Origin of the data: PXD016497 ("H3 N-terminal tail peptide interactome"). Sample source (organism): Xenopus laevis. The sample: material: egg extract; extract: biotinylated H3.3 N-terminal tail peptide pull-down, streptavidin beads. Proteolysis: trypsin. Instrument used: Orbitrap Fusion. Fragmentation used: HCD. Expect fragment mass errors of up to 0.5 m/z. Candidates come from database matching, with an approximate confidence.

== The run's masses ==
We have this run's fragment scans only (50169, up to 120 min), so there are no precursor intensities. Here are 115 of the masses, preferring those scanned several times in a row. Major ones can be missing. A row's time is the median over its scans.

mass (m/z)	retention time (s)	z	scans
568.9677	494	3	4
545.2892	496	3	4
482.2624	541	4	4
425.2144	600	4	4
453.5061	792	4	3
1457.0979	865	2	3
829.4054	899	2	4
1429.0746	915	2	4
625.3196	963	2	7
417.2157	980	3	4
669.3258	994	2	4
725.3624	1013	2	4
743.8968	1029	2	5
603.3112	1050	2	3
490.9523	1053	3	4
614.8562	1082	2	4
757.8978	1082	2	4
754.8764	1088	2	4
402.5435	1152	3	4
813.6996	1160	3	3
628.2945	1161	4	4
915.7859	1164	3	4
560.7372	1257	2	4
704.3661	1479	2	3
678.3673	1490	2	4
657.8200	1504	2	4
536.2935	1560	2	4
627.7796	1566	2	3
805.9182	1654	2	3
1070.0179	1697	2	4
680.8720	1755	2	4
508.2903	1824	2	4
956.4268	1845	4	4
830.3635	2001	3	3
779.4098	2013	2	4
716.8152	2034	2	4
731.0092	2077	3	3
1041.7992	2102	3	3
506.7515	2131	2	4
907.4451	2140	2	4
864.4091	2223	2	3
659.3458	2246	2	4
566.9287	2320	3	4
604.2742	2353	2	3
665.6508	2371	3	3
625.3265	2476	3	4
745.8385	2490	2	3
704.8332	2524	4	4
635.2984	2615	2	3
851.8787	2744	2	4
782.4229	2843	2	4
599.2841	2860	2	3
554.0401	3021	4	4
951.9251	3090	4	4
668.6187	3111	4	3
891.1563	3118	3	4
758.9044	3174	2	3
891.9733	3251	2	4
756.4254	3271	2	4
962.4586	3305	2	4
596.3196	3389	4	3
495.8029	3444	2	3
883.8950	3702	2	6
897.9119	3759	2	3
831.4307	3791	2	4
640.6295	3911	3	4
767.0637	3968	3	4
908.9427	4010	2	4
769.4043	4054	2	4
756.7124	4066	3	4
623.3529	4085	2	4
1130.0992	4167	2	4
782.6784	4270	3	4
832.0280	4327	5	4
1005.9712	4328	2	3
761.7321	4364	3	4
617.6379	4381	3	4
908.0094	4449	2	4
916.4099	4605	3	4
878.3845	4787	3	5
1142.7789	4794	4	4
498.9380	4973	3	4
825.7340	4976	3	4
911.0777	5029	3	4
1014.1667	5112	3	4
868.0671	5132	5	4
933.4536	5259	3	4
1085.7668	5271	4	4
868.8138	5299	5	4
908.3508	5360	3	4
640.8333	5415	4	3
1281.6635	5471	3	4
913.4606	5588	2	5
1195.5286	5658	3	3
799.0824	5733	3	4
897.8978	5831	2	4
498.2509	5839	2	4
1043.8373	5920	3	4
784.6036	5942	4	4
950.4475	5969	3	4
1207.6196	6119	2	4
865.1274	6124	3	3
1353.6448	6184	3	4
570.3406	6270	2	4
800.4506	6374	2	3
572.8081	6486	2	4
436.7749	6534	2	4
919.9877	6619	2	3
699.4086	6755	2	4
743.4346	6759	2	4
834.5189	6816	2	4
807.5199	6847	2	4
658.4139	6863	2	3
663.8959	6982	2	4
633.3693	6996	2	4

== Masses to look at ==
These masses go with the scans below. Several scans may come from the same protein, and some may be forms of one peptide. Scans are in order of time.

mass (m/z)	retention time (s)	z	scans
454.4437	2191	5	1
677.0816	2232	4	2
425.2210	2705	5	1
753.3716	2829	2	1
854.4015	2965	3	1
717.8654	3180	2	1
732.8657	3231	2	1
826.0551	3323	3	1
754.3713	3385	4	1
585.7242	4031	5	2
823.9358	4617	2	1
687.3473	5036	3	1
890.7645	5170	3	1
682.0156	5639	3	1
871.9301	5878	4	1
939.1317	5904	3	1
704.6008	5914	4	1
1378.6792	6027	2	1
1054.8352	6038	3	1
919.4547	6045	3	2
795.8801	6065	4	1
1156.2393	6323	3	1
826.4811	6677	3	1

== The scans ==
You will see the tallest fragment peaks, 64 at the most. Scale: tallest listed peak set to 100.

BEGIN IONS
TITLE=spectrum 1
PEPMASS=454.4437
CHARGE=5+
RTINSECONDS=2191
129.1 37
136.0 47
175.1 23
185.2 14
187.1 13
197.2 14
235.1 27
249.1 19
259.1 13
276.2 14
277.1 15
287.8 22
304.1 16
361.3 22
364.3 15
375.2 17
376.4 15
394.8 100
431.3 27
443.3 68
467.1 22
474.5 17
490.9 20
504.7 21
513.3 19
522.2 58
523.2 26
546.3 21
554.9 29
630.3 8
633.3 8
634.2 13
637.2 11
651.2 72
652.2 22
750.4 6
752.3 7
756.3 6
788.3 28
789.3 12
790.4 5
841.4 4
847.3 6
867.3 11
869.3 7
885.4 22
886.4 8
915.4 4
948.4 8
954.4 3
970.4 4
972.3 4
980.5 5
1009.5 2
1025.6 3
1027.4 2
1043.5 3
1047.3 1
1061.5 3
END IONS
Candidates, best first:
1. KLDLHRDFTVASPHEFVTR [99%]
From: acetyl-CoA carboxylase (LOC108715603, A0A1L8HZX3)
Fragment annotation: 175.1 y1, 259.1 y2-NH3, 276.2 y2, 304.1 b5²⁺, 375.2 y3, 394.8 y6²⁺, 443.3 y7²⁺, 513.3 b8²⁺ or y9-H2O²⁺, 522.2 y4, 523.2 y4 iso1, 554.9 b9-H2O²⁺ or y14³⁺, 633.3 y5-H2O, 634.2 y5-NH3, 651.2 y5, 652.2 y5 iso1, 788.3 y6, 789.3 y6 iso1, 867.3 y7-H2O, 885.4 y7, 886.4 y7 iso1, 954.4 y8-H2O, 972.3 y8, 1025.6 b8, 1043.5 y9, 1061.5 y18-H2O²⁺

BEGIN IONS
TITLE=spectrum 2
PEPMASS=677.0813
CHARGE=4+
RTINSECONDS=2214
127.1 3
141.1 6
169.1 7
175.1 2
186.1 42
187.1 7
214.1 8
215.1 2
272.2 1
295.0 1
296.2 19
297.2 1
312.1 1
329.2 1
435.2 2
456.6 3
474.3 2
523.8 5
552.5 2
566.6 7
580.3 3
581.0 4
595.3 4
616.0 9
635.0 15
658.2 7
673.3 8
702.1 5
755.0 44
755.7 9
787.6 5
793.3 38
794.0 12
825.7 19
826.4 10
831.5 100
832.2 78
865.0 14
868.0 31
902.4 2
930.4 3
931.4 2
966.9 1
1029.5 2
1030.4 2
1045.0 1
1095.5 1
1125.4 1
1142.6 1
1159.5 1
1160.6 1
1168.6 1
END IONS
Candidates, best first:
1. NVDDGTSDRQYSHALVAGIDRYPR [99%]
From: 60S ribosomal protein L27 (rpl27.L, A0A1L8ETY8)
Fragment annotation: 175.1 y1, 186.1 a2, 214.1 b2, 296.2 y4²⁺, 456.6 y12³⁺, 523.8 y9²⁺, 580.3 y10²⁺, 616.0 y11²⁺, 635.0 y16³⁺, 673.3 y17³⁺, 702.1 y18³⁺, 755.0 y20³⁺, 793.3 y21³⁺, 825.7 y22-H2O³⁺, 831.5 y22³⁺, 930.4 y8-NH3, 931.4 y8-NH3 iso1

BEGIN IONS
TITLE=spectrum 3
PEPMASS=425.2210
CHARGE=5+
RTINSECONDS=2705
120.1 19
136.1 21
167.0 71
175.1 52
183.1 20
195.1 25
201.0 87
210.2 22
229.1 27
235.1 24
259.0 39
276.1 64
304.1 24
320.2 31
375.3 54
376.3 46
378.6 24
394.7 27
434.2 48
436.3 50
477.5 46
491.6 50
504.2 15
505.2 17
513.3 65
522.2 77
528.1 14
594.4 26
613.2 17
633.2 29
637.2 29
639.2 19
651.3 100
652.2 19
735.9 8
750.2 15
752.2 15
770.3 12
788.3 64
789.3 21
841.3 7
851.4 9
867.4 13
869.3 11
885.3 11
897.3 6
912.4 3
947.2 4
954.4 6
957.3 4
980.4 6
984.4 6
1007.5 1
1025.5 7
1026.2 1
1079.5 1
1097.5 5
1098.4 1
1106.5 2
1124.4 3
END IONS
Relative to scan 1, the neutral mass is about 146.11 Da lighter. Recurring here: scan 1's y1, y2, y3, y4, y5, y6, y6²⁺ and y7.
Candidates, best first:
1. LDLHRDFTVAS(-18.01)PHEFVTR [55%]
2. LDLHRDFTVASPHE(-18.01)FVTR [20%]
3. another sequence or form [25%]
The fragments leave the site open.
From: acetyl-CoA carboxylase (LOC108715603, A0A1L8HZX3), if the peptide is right
Fragment annotation, taking the likeliest candidate: 120.1 imm F, 175.1 y1, 201.0 a2, 229.1 b2, 276.1 y2, 375.3 y3, 394.7 y6²⁺, 491.6 b13³⁺, 504.2 y4-H2O or y9-H2O²⁺, 505.2 y4-NH3 or y9-NH3²⁺, 513.3 y9²⁺, 522.2 y4, 594.4 y15³⁺, 613.2 y11²⁺, 651.3 y5, 652.2 y5 iso1, 750.2 b6, 770.3 y6-H2O, 788.3 y6, 789.3 y6 iso1, 867.4 y7-H2O, 885.3 y7, 897.3 b7, 947.2 y16²⁺, 954.4 y8, 980.4 b8-H2O, 1025.5 y9, 1079.5 b9-H2O, 1097.5 b9, 1098.4 b9 iso1

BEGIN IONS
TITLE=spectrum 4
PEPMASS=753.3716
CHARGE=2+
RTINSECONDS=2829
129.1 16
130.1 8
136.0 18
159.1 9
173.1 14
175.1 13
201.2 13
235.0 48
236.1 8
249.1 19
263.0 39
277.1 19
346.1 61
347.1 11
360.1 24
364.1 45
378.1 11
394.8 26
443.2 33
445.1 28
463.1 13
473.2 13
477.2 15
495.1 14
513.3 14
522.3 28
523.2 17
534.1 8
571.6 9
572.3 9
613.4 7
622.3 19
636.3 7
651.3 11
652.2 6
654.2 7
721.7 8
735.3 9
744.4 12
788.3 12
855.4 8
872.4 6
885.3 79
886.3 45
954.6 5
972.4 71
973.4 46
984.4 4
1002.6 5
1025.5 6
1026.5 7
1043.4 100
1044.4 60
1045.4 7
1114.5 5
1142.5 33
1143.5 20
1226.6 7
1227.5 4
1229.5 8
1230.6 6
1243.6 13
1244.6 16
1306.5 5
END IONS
Against scan 1, the neutral mass is about 762.45 Da lighter. The peaks in common include scan 1's y4, y5, y6, y6²⁺, y7, y7²⁺, y8 and y9. Moved by the same mass: scan 1's b8 to 263.0 (b2 here).
Candidates, best first:
1. DFTVASPHEFVTR [99%]
From: acetyl-CoA carboxylase (LOC108715603, A0A1L8HZX3)
Fragment annotation: 175.1 y1, 235.0 a2, 263.0 b2, 346.1 b3-H2O, 364.1 b3, 394.8 y6²⁺, 443.2 y7²⁺, 445.1 b4-H2O, 463.1 b4, 513.3 y9-H2O²⁺, 522.3 y4, 534.1 b5, 572.3 y10²⁺, 613.4 y11-H2O²⁺, 622.3 y11²⁺, 651.3 y5, 744.4 parent-H2O²⁺, 788.3 y6, 855.4 b8, 885.3 y7, 886.3 y7 iso1, 972.4 y8, 973.4 y8 iso1, 984.4 b9, 1025.5 y9-H2O, 1026.5 y9-NH3, 1043.4 y9, 1044.4 y9 iso1, 1142.5 y10, 1143.5 y10 iso1, 1226.6 y11-NH3, 1227.5 y11-NH3 iso1, 1243.6 y11

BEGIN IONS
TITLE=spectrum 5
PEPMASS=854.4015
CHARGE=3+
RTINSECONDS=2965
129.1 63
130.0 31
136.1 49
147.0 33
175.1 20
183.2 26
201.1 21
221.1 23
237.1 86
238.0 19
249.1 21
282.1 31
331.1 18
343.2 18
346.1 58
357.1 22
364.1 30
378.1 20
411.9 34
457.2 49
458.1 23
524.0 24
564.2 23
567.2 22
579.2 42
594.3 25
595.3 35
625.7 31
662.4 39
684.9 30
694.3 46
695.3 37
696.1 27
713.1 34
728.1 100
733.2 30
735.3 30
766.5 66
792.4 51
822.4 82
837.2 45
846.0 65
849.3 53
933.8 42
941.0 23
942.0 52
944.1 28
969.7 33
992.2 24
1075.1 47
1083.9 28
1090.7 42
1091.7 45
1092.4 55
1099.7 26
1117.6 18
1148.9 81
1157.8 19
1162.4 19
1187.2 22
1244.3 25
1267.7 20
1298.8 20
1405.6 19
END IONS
Candidates, best first:
1. TYDPTTHFETTCNDIKDIYKR [99%]
From: Rab GDP dissociation inhibitor (XELAEV_18017866mg, A0A974DER7)
Fragment annotation: 136.1 imm Y, 175.1 y1, 237.1 a2, 411.9 y6²⁺, 579.2 y4, 684.9 y11²⁺, 694.3 y5, 728.1 y18³⁺, 735.3 y12²⁺, 766.5 y19³⁺, 822.4 y6, 942.0 y15²⁺, 992.2 b17²⁺ or y16²⁺, 1091.7 y18²⁺, 1092.4 b9, 1148.9 y19²⁺, 1267.7 y10

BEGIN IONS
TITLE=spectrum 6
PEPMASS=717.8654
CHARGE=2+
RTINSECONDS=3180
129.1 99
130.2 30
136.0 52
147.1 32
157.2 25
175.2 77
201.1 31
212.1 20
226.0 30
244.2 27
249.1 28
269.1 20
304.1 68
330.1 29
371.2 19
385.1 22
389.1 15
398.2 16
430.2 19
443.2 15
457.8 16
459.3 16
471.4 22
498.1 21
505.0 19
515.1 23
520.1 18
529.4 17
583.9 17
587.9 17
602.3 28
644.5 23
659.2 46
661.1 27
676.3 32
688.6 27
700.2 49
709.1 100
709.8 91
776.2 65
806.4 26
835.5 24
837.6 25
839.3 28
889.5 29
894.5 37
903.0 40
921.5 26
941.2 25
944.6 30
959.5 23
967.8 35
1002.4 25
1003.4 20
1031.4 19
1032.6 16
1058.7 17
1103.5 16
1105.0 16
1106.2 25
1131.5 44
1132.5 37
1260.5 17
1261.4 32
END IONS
Candidates, best first:
1. REVFEDILEER [99%]
From: Dihydroxyacetone phosphate acyltransferase (gnpat.S, A0A8J0VC43)
Fragment annotation: 129.1 a1, 175.2 y1, 269.1 b2-NH3, 304.1 y2, 330.1 y5²⁺, 385.1 b3, 515.1 b4-NH3, 659.2 y5, 709.1 parent-H2O²⁺, 709.8 parent-NH3²⁺, 776.2 b6, 889.5 b7, 1002.4 b8, 1003.4 b8 iso1, 1131.5 b9, 1132.5 b9 iso1, 1260.5 b10

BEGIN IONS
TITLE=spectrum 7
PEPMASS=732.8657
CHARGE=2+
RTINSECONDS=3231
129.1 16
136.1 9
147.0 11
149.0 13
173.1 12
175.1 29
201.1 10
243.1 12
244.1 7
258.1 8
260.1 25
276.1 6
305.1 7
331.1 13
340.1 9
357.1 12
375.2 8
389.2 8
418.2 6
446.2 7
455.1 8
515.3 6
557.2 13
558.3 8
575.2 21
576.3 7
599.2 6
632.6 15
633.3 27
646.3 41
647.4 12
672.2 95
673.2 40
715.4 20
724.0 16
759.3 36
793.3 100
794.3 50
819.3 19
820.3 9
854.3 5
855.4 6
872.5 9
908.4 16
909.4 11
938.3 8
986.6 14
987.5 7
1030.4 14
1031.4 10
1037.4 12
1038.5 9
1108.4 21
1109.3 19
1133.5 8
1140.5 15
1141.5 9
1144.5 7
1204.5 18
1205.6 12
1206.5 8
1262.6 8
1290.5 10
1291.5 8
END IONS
Candidates, best first:
1. AERAEDFPNLFR [99%]
From: acetyl-CoA carboxylase (LOC108715603, A0A1L8HZX3)
Fragment annotation: 173.1 a2, 175.1 y1, 201.1 b2, 305.1 y2-NH3, 340.1 b3-NH3, 357.1 b3, 418.2 y3-NH3, 455.1 y7²⁺, 557.2 b5, 633.3 y10²⁺, 646.3 y5, 647.4 y5 iso1, 672.2 b6, 673.2 b6 iso1, 724.0 parent-H2O²⁺, 793.3 y6, 794.3 y6 iso1, 819.3 b7, 820.3 b7 iso1, 908.4 y7, 909.4 y7 iso1, 1030.4 b9, 1031.4 b9 iso1, 1037.4 y8, 1038.5 y8 iso1, 1108.4 y9, 1290.5 b11, 1291.5 b11 iso1

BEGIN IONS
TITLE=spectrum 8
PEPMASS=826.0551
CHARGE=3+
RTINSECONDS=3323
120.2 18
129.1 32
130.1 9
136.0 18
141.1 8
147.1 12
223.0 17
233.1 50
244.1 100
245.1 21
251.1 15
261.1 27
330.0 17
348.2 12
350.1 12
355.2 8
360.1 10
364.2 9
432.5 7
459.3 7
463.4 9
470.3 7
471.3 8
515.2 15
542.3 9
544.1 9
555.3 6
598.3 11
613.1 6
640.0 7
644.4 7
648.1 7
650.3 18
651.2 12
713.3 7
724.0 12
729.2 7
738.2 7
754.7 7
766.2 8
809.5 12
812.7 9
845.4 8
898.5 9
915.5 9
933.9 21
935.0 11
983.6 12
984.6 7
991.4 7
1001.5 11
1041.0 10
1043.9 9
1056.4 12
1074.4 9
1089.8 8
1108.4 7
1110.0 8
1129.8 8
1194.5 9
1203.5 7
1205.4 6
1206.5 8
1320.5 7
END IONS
Candidates, best first:
1. FLSYVASFDENDSKTQEGVDPK [99%]
From: Rab GDP dissociation inhibitor (XELAEV_18017866mg, A0A974DER7)
Fragment annotation: 129.1 y1-H2O, 136.0 imm Y, 147.1 y1, 233.1 a2, 244.1 y2, 261.1 b2, 348.2 b3, 515.2 y5, 644.4 y6, 724.0 y13²⁺, 738.2 b13²⁺, 898.5 y16²⁺, 915.5 b8, 933.9 y17²⁺, 983.6 y18²⁺, 1001.5 y9, 1203.5 y11

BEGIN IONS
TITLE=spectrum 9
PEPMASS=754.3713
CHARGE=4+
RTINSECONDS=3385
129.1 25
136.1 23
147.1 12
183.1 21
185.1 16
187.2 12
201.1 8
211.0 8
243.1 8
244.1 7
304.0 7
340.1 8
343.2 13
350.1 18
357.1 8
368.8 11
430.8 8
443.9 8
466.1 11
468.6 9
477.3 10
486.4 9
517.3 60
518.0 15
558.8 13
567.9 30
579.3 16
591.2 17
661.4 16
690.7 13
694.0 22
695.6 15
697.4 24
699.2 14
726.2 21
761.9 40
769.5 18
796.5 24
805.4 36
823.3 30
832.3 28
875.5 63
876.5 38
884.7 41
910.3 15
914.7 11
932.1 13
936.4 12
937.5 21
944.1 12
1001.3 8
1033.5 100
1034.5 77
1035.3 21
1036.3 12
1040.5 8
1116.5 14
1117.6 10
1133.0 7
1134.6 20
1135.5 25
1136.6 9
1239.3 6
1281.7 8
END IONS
Candidates, best first:
1. VLHMDRNSYYGGESASITPLEDLYKR [99%]
From: Rab GDP dissociation inhibitor (XELAEV_18017866mg, A0A974DER7)
Fragment annotation: 136.1 imm Y, 185.1 a2, 350.1 b3, 466.1 y3, 477.3 b8²⁺, 517.3 y8²⁺, 558.8 b9²⁺, 567.9 y9²⁺, 579.3 y4, 661.4 b18³⁺, 697.4 b12²⁺, 761.9 b13²⁺, 805.4 b14²⁺, 823.3 y6, 875.5 b16-H2O²⁺, 884.7 b16²⁺, 936.4 y7, 1033.5 y8, 1034.5 y8 iso1, 1116.5 b9, 1117.6 b9 iso1, 1134.6 y9

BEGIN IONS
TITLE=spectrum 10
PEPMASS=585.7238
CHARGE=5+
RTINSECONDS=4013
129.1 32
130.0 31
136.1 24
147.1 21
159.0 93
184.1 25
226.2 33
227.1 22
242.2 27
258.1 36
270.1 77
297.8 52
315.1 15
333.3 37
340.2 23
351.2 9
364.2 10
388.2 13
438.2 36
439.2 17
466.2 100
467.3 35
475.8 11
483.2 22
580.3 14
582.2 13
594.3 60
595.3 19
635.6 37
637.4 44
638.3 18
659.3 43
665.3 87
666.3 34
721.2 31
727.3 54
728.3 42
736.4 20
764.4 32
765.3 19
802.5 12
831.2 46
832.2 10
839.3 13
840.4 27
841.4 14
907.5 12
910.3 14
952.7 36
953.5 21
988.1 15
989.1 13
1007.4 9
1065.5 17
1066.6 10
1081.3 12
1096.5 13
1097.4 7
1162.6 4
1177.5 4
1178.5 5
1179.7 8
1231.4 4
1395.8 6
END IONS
Candidates, best first:
1. RIPVQAVWAGWGHASENPKLPELLQK [99%]
From: acetyl-CoA carboxylase (LOC108715603, A0A1L8HZX3)
Fragment annotation: 129.1 a1 or y1-H2O, 136.1 b2²⁺, 147.1 y1, 159.0 imm W, 184.1 b3²⁺, 258.1 y2-NH3, 270.1 b2, 297.8 b5²⁺, 333.3 b6²⁺, 364.2 y6²⁺, 388.2 y3, 466.2 b4, 467.3 b4 iso1, 475.8 b8²⁺, 483.2 y4-H2O, 582.2 parent-H2O⁵⁺, 594.3 b5, 595.3 b5 iso1, 635.6 y17³⁺, 637.4 a6, 659.3 y18³⁺, 665.3 b6, 666.3 b6 iso1, 727.3 y6, 736.4 a7, 764.4 b7, 802.5 y14²⁺, 831.2 y15²⁺, 840.4 y7, 841.4 y7 iso1, 952.7 y17²⁺, 988.1 y18²⁺, 1065.5 y9, 1066.6 y9 iso1, 1081.3 y19²⁺, 1162.6 y10-NH3, 1179.7 y10, 1395.8 y12

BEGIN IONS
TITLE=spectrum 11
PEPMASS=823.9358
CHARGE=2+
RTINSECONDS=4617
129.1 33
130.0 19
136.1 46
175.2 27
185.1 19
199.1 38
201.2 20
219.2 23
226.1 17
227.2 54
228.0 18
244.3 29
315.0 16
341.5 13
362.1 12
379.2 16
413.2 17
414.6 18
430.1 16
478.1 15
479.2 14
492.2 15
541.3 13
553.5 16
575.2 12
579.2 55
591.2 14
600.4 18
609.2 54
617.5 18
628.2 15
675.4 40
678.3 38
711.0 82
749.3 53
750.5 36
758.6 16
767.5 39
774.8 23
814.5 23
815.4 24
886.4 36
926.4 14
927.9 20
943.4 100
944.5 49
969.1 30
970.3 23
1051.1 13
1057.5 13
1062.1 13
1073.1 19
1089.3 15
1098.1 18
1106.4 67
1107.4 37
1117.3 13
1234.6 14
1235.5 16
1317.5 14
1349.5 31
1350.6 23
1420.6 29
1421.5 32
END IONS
Candidates, best first:
1. ILADQYGHAVSLFGR [99%]
From: acetyl-CoA carboxylase (LOC108715603, A0A1L8HZX3)
Fragment annotation: 136.1 imm Y, 175.2 y1, 199.1 a2, 227.2 b2, 362.1 y3-NH3, 379.2 y3, 413.2 b4, 492.2 y4, 541.3 b5, 579.2 y5, 675.4 y12²⁺, 678.3 y6, 711.0 y13²⁺, 749.3 y7, 767.5 y14²⁺, 886.4 y8, 926.4 y9-NH3, 943.4 y9, 944.5 y9 iso1, 1106.4 y10, 1107.4 y10 iso1, 1234.6 y11, 1349.5 y12, 1350.6 y12 iso1, 1420.6 y13, 1421.5 y13 iso1

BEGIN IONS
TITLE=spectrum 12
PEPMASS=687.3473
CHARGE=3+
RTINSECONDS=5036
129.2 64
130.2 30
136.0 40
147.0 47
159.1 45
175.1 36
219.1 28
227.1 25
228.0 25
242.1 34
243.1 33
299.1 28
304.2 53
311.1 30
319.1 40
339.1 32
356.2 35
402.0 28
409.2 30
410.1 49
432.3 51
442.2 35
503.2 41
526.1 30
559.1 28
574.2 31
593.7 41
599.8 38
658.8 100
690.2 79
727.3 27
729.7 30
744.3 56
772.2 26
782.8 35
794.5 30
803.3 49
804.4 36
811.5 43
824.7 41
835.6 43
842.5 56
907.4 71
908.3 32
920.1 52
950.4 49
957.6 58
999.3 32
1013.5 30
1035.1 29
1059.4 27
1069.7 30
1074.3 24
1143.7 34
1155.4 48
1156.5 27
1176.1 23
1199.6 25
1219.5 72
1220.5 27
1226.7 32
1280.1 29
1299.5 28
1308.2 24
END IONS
Candidates, best first:
1. QNIAFLGPPSQAM(+15.99)WALGDK [98%]
From: acetyl-CoA carboxylase (LOC108715603, A0A1L8HZX3)
Fragment annotation: 147.0 y1, 159.1 imm W, 319.1 y3, 339.1 b3-NH3, 356.2 b3, 409.2 b4-H2O, 432.3 y4, 503.2 y5, 574.2 b5, 658.8 y12²⁺, 727.3 b7-NH3, 744.3 b7 or y14²⁺, 907.4 y8, 908.3 y8 iso1, 957.6 b18²⁺, 1219.5 y11, 1220.5 y11 iso1, 1299.5 y12-NH3

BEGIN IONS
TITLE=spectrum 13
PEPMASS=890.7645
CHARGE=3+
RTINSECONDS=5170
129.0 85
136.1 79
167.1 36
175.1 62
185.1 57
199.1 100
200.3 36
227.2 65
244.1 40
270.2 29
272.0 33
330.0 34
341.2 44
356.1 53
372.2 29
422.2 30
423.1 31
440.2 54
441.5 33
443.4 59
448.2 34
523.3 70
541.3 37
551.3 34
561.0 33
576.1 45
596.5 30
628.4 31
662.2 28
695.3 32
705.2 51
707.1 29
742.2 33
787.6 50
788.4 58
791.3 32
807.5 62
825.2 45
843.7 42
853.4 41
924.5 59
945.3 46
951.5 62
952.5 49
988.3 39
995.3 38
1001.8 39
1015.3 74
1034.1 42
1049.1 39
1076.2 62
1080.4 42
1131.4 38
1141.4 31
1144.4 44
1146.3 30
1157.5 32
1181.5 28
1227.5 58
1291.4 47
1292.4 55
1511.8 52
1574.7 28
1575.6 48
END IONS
Candidates, best first:
1. IIEEAPATVATPSVFEYM(+15.99)EQCAVR [99%]
From: acetyl-CoA carboxylase (LOC108715603, A0A1L8HZX3)
Fragment annotation: 136.1 imm Y, 175.1 y1, 199.1 a2, 227.2 b2, 356.1 b3, 448.2 y4, 576.1 y5, 705.2 y6, 707.1 b7-NH3, 787.6 y13²⁺, 825.2 b8, 924.5 b9, 995.3 b10, 1015.3 y8, 1144.4 y9, 1291.4 y10, 1574.7 y13

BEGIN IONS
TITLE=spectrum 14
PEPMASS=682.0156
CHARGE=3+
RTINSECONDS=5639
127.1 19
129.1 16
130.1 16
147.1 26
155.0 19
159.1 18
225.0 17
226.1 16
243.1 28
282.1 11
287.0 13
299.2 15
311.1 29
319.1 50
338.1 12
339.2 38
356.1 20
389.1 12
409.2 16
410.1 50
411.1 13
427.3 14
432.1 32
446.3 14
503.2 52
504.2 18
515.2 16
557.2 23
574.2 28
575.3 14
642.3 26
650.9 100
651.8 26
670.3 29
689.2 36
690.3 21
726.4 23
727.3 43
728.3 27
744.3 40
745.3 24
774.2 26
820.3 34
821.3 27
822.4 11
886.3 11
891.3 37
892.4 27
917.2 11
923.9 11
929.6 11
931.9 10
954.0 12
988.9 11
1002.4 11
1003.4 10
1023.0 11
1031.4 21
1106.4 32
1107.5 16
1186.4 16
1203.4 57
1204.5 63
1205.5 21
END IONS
Against scan 12, this peptide measures about 16.00 Da lighter. Recurring here: that scan's b3, b5, y1, y3, y4 and y5. Moved by the same mass, divided by the ion's charge: scan 12's y8 to 891.3, y11 to 1203.4, y12²⁺ to 650.9.
Candidates, best first:
1. QNIAFLGPPSQAMWALGDK [99%]
From: acetyl-CoA carboxylase (LOC108715603, A0A1L8HZX3)
Fragment annotation: 147.1 y1, 159.1 imm W, 225.0 b2-H2O, 243.1 b2, 319.1 y3, 338.1 b3-H2O, 356.1 b3, 410.1 b4-NH3, 411.1 b4-NH3 iso1, 427.3 b4, 432.1 y4, 446.3 y8²⁺, 503.2 y5, 504.2 y5 iso1, 557.2 b5-NH3, 574.2 b5, 575.3 b5 iso1, 650.9 y12²⁺, 670.3 y13-H2O²⁺ or b6-NH3, 689.2 y6, 690.3 y6 iso1, 726.4 b7-H2O, 744.3 b7, 745.3 b7 iso1, 820.3 y7, 891.3 y8, 892.4 y8 iso1, 1106.4 y10, 1107.5 y10 iso1, 1186.4 y11-NH3, 1203.4 y11

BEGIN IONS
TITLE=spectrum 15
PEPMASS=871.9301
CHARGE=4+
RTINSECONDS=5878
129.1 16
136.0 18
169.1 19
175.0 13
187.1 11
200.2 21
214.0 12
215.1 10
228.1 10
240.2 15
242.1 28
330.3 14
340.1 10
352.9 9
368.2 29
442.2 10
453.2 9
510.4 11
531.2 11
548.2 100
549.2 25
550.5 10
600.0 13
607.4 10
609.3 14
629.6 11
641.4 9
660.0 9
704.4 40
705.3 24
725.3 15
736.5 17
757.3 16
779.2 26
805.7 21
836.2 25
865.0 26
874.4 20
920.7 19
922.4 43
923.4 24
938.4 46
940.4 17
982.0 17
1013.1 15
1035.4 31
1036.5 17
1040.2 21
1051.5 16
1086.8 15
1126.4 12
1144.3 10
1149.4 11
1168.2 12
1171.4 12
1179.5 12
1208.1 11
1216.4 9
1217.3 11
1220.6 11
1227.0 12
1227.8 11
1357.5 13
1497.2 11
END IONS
Candidates, best first:
1. LQVEHPCTEMICDVNLPAAQLQISM(+15.99)GVPLYR [85%]
2. another sequence or form [15%]
From: acetyl-CoA carboxylase (LOC108715603, A0A1L8HZX3)
Fragment annotation: 136.0 imm Y, 175.0 y1, 214.0 a2, 242.1 b2, 352.9 b6²⁺ or y6²⁺, 442.2 a4, 453.2 b4-NH3, 531.2 y4-NH3, 548.2 y4, 549.2 y4 iso1, 607.4 b5, 641.4 b11²⁺, 704.4 y6 or b6, 938.4 y8, 1051.5 y9, 1179.5 y10

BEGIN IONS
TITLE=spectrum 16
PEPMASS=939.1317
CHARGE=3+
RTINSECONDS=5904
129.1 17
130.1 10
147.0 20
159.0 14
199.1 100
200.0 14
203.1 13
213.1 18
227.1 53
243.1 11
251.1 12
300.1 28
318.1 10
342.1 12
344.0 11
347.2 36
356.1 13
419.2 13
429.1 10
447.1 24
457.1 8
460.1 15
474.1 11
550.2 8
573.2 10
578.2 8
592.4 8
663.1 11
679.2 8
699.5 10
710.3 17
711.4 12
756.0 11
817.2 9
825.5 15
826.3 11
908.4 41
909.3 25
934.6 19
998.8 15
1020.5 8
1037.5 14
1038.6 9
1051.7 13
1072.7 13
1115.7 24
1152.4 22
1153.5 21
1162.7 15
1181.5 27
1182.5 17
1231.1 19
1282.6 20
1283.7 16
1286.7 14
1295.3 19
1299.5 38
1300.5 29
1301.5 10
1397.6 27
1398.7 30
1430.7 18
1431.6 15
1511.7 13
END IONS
Candidates, best first:
1. LLETESFQNNEIDTGWLDHLIAEK [99%]
From: acetyl-CoA carboxylase (LOC108715603, A0A1L8HZX3)
Fragment annotation: 129.1 y1-H2O, 147.0 y1, 159.0 imm W, 199.1 a2, 227.1 b2, 347.2 y3, 356.1 b3, 457.1 b4, 460.1 y4, 573.2 y5, 699.5 y12²⁺, 710.3 y6, 756.0 y13²⁺, 825.5 y7, 934.6 y16²⁺, 998.8 y17²⁺, 1115.7 y19²⁺, 1181.5 y10, 1182.5 y10 iso1, 1231.1 y21²⁺, 1282.6 y11, 1283.7 y11 iso1, 1295.3 y22²⁺, 1397.6 y12, 1398.7 y12 iso1

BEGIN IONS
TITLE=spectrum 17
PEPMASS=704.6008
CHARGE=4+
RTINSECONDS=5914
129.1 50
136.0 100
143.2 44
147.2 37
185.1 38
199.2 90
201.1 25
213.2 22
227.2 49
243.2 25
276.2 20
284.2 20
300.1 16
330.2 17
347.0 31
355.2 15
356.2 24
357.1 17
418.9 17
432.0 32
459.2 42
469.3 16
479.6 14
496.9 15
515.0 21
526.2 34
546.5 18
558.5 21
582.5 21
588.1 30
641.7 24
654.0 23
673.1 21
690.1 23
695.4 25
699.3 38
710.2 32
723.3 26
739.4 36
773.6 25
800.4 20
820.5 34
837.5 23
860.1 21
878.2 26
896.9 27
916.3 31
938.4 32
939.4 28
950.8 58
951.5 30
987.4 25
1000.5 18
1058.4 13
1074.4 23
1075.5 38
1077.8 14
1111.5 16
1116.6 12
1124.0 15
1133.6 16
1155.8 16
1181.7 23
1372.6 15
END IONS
The same neutral mass as scan 16, at another charge and at about the same time. Shared peaks include that scan's b2, b3, y1, y3, y10 and y12²⁺.
Candidates, best first:
1. LLETESFQNNEIDTGWLDHLIAEK [99%]
From: acetyl-CoA carboxylase (LOC108715603, A0A1L8HZX3)
Fragment annotation: 129.1 y1-H2O, 147.2 y1, 199.2 a2, 227.2 b2, 276.2 y2, 330.2 y3-NH3, 347.0 y3, 356.2 b3, 699.3 y12²⁺, 710.2 b12²⁺ or y6, 820.5 y14²⁺ or b7, 837.5 b15-H2O²⁺, 938.4 y8, 1181.7 y10

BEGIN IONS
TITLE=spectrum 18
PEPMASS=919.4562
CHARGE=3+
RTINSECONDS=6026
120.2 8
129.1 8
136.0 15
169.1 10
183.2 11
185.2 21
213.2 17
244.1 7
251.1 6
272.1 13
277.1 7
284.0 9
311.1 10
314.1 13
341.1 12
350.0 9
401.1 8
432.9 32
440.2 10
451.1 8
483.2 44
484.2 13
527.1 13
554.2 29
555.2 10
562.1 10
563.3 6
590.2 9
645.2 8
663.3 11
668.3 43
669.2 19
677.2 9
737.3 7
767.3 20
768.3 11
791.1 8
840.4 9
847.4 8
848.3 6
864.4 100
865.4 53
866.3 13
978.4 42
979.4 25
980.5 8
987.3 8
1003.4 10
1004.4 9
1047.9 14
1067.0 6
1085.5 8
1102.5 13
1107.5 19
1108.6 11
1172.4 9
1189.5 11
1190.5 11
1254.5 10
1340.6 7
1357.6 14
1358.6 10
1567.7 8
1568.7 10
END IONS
Candidates, best first:
1. VLYGETPWGVSPICFENPVNAPNPR [99%]
From: acetyl-CoA carboxylase (LOC108715603, A0A1L8HZX3)
Fragment annotation: 120.2 imm F, 136.0 imm Y, 185.2 a2, 213.2 b2, 272.1 y2, 432.9 y8²⁺, 483.2 y4, 484.2 y4 iso1, 554.2 y5, 555.2 y5 iso1, 562.1 b5, 645.2 b6-H2O, 663.3 b6, 668.3 y6, 669.2 y6 iso1, 767.3 y7, 768.3 y7 iso1, 847.4 y8-NH3, 864.4 y8, 865.4 y8 iso1, 978.4 y9, 979.4 y9 iso1, 1003.4 b9, 1047.9 y19²⁺, 1085.5 b10-NH3, 1102.5 b10, 1107.5 y10, 1108.6 y10 iso1, 1189.5 b11, 1254.5 y11, 1340.6 y12-NH3, 1357.6 y12, 1358.6 y12 iso1, 1567.7 y14, 1568.7 y14 iso1

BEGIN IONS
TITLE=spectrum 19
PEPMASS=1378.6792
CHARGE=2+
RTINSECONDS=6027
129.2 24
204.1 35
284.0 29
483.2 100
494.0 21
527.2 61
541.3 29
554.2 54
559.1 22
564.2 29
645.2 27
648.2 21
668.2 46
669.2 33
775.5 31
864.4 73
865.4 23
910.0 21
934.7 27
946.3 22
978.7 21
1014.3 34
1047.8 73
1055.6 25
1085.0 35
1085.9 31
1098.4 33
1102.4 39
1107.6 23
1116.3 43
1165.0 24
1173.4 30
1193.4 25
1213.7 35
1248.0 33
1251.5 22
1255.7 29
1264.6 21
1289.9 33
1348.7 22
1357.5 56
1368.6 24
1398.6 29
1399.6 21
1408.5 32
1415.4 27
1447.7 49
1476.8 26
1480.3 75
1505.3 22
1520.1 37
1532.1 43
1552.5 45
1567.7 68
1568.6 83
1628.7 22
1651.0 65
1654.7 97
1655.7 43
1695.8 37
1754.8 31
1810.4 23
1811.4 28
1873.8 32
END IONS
Same neutral mass as scan 18, in a different charge state and at about the same time. Recurring here: that scan's y4, y5, y6, y8, y10, y12, y14 and y19²⁺.
Candidates, best first:
1. VLYGETPWGVSPICFENPVNAPNPR [99%]
From: acetyl-CoA carboxylase (LOC108715603, A0A1L8HZX3)
Fragment annotation: 483.2 y4, 554.2 y5, 645.2 b6-H2O, 668.2 y6, 864.4 y8, 865.4 y8 iso1, 946.3 b8, 1047.8 y19²⁺, 1098.4 y20²⁺, 1102.4 b10, 1107.6 y10, 1357.5 y12, 1567.7 y14, 1568.6 y14 iso1, 1654.7 y15, 1655.7 y15 iso1

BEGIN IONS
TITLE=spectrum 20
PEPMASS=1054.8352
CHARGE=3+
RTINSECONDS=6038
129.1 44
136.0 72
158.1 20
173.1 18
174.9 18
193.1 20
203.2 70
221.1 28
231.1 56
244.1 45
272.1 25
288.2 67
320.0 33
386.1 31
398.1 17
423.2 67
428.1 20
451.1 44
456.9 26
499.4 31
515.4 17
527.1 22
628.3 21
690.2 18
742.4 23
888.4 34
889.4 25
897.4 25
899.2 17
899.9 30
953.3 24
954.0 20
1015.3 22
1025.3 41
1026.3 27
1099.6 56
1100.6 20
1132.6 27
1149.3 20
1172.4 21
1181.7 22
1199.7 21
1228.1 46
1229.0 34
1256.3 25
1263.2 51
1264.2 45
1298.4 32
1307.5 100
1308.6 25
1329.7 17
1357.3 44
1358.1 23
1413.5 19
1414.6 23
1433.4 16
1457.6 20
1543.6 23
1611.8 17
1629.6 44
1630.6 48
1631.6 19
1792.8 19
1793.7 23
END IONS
Candidates, best first:
1. MVGYVSAGTVEYLYSEDGS(-18.01)FHFLELNPR [55%]
2. MVGYVSAGTVEYLYSED(-18.01)GSFHFLELNPR [20%]
3. MVGYVSAGTVEYLYS(-18.01)EDGSFHFLELNPR [5%]
4. another sequence or form [20%]
The fragments leave the site open.
From: acetyl-CoA carboxylase (LOC108715603, A0A1L8HZX3)
Fragment annotation, taking the likeliest candidate: 136.0 imm Y, 158.1 y1-NH3, 174.9 y1, 203.2 a2, 231.1 b2, 272.1 y2, 288.2 b3, 386.1 y3, 451.1 b4, 499.4 y4, 628.3 y5, 690.2 b7-H2O or y17³⁺, 888.4 y7, 897.4 y15²⁺, 953.3 y16²⁺ or y25-H2O³⁺, 1025.3 y8, 1026.3 y8 iso1, 1099.6 y18²⁺, 1149.3 y19²⁺, 1172.4 y9, 1199.7 y20²⁺, 1228.1 y21²⁺, 1298.4 y11, 1307.5 y23²⁺, 1413.5 y12, 1457.6 y26-H2O²⁺, 1629.6 y14, 1630.6 y14 iso1, 1792.8 y15, 1793.7 y15 iso1

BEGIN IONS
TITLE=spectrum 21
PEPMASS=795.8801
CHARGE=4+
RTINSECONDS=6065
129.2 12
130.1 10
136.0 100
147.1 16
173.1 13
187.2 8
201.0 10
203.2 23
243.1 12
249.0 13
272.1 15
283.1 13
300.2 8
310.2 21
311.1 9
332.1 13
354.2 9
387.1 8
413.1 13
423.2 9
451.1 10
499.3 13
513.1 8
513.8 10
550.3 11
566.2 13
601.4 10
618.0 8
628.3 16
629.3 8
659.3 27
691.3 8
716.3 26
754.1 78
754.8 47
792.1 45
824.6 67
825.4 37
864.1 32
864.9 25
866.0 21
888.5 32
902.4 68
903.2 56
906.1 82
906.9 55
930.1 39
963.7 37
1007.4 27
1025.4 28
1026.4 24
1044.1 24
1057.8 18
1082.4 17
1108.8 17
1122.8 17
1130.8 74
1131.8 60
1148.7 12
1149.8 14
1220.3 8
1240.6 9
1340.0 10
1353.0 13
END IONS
Candidates, best first:
1. MVGYVSAGTVEYLYSEDGSFHFLELNPR [99%]
From: acetyl-CoA carboxylase (LOC108715603, A0A1L8HZX3)
Fragment annotation: 136.0 imm Y, 272.1 y2, 451.1 b4, 499.3 y4, 513.1 y8²⁺, 550.3 b5, 628.3 y5, 629.3 y5 iso1, 716.3 y12²⁺, 824.6 y14²⁺, 888.5 y7, 906.1 y15²⁺, 1007.4 y8-H2O, 1025.4 y8, 1044.1 y17²⁺, 1108.8 y18²⁺, 1220.3 b22²⁺

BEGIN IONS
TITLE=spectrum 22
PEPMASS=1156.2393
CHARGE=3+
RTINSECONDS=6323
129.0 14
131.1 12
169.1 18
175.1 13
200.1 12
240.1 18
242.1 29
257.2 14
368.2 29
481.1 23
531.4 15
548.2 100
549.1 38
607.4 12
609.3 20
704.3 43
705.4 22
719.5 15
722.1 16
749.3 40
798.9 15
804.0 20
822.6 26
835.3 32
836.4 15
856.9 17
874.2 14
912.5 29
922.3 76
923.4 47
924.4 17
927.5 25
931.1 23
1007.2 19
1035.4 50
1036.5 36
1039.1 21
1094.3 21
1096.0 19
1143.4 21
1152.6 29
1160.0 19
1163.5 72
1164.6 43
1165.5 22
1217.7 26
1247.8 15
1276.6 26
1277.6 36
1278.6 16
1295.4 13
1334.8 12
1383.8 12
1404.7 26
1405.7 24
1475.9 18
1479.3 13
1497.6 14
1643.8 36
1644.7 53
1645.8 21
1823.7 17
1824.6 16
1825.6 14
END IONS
Candidates, best first:
1. LQVEHPCT(-18.01)EM(+15.99)ICDVNLPAAQLQISMGVPLYR [45%]
2. LQVEHPCTEM(+15.99)ICD(-18.01)VNLPAAQLQISMGVPLYR [20%]
3. LQVEHPCTE(-18.01)M(+15.99)ICDVNLPAAQLQISMGVPLYR [20%]
4. another sequence or form [15%]
The fragments leave the site open.
From: acetyl-CoA carboxylase (LOC108715603, A0A1L8HZX3)
Fragment annotation, taking the likeliest candidate: 175.1 y1, 242.1 b2, 548.2 y4, 549.1 y4 iso1, 607.4 b5, 704.3 y6 or b6, 749.3 b13²⁺, 798.9 b14²⁺, 822.6 y15²⁺, 835.3 y7, 836.4 y7 iso1, 912.5 b16²⁺, 922.3 y8, 923.4 y8 iso1, 1035.4 y9, 1036.5 y9 iso1, 1094.3 y20²⁺, 1096.0 b20²⁺, 1143.4 b21-H2O²⁺, 1152.6 b21²⁺, 1163.5 y10, 1164.6 y10 iso1, 1276.6 y11, 1404.7 y12, 1405.7 y12 iso1, 1475.9 y13, 1497.6 b13, 1643.8 y15, 1823.7 b16, 1824.6 b16 iso1

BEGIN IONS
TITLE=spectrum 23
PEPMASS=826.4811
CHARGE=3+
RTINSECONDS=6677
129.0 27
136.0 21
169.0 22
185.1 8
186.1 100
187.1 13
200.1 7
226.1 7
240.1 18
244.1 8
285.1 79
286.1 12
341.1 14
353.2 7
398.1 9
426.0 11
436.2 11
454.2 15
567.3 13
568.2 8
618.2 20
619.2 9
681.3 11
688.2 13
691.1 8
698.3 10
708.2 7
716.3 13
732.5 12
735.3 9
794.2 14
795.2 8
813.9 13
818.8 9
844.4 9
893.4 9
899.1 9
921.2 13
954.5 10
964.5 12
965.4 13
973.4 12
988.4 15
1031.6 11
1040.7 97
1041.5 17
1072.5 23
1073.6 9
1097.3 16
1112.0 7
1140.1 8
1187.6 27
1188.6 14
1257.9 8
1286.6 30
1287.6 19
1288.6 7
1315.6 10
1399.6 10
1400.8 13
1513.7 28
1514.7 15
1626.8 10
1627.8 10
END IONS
Candidates, best first:
1. GQVLPAATLLNIVDVELISERVK [99%]
From: acetyl-CoA carboxylase (LOC108715603, A0A1L8HZX3)
Fragment annotation: 129.0 y1-H2O, 169.0 b2-NH3, 186.1 b2, 200.1 b4²⁺, 285.1 b3, 398.1 b4, 618.2 y5, 619.2 y5 iso1, 813.9 y14²⁺, 844.4 y7, 921.2 y16²⁺, 964.5 b10, 973.4 y8, 1031.6 y19-H2O²⁺, 1040.7 y19²⁺, 1072.5 y9, 1073.6 y9 iso1, 1097.3 y20²⁺, 1187.6 y10, 1188.6 y10 iso1, 1286.6 y11, 1287.6 y11 iso1, 1399.6 y12, 1513.7 y13, 1514.7 y13 iso1, 1626.8 y14, 1627.8 y14 iso1

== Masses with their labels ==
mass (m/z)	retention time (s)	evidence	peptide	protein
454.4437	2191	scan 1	KLDLHRDFTVASPHEFVTR	acetyl-CoA carboxylase (A0A1L8HZX3)
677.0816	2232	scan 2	NVDDGTSDRQYSHALVAGIDRYPR	rpl27.L
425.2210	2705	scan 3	LDLHRDFTVAS(-18.01)PHEFVTR (uncertain)	acetyl-CoA carboxylase (A0A1L8HZX3), if the peptide is right
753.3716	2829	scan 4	DFTVASPHEFVTR	acetyl-CoA carboxylase (A0A1L8HZX3)
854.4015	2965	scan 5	TYDPTTHFETTCNDIKDIYKR	Rab GDP dissociation inhibitor (A0A974DER7)
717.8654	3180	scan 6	REVFEDILEER	gnpat.S
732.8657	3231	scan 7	AERAEDFPNLFR	acetyl-CoA carboxylase (A0A1L8HZX3)
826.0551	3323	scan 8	FLSYVASFDENDSKTQEGVDPK	Rab GDP dissociation inhibitor (A0A974DER7)
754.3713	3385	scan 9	VLHMDRNSYYGGESASITPLEDLYKR	Rab GDP dissociation inhibitor (A0A974DER7)
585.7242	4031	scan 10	RIPVQAVWAGWGHASENPKLPELLQK	acetyl-CoA carboxylase (A0A1L8HZX3)
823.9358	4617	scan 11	ILADQYGHAVSLFGR	acetyl-CoA carboxylase (A0A1L8HZX3)
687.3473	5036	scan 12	QNIAFLGPPSQAM(+15.99)WALGDK	acetyl-CoA carboxylase (A0A1L8HZX3)
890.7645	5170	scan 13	IIEEAPATVATPSVFEYM(+15.99)EQCAVR	acetyl-CoA carboxylase (A0A1L8HZX3)
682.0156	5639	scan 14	QNIAFLGPPSQAMWALGDK	acetyl-CoA carboxylase (A0A1L8HZX3)
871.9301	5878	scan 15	LQVEHPCTEMICDVNLPAAQLQISM(+15.99)GVPLYR	acetyl-CoA carboxylase (A0A1L8HZX3)
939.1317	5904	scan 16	LLETESFQNNEIDTGWLDHLIAEK	acetyl-CoA carboxylase (A0A1L8HZX3)
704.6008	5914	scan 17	LLETESFQNNEIDTGWLDHLIAEK	acetyl-CoA carboxylase (A0A1L8HZX3)
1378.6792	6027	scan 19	VLYGETPWGVSPICFENPVNAPNPR	acetyl-CoA carboxylase (A0A1L8HZX3)
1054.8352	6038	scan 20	MVGYVSAGTVEYLYSEDGS(-18.01)FHFLELNPR (site uncertain)	acetyl-CoA carboxylase (A0A1L8HZX3)
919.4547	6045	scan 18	VLYGETPWGVSPICFENPVNAPNPR	acetyl-CoA carboxylase (A0A1L8HZX3)
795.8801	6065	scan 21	MVGYVSAGTVEYLYSEDGSFHFLELNPR	acetyl-CoA carboxylase (A0A1L8HZX3)
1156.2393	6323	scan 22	LQVEHPCT(-18.01)EM(+15.99)ICDVNLPAAQLQISMGVPLYR (site uncertain)	acetyl-CoA carboxylase (A0A1L8HZX3)
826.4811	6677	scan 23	GQVLPAATLLNIVDVELISERVK	acetyl-CoA carboxylase (A0A1L8HZX3)

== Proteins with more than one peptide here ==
- Scans 1, 4, 7, 10, 11, 12, 13, 14, 15, 16, 17, 18, 19, 20, 21, 22 and 23: 12 peptides of acetyl-CoA carboxylase (LOC108715603, A0A1L8HZX3). These scans cover residues 195-213, 301-345, 427-438, 465-479, 490-513, 517-575, 581-605, 700-723 and 761-783 of its 2426 residues. Scan 3 may belong here too.
- Scans 5, 8 and 9: 3 peptides of Rab GDP dissociation inhibitor (XELAEV_18017866mg, A0A974DER7). These scans cover residues 30-55, 143-164 and 403-423 of its 446 residues.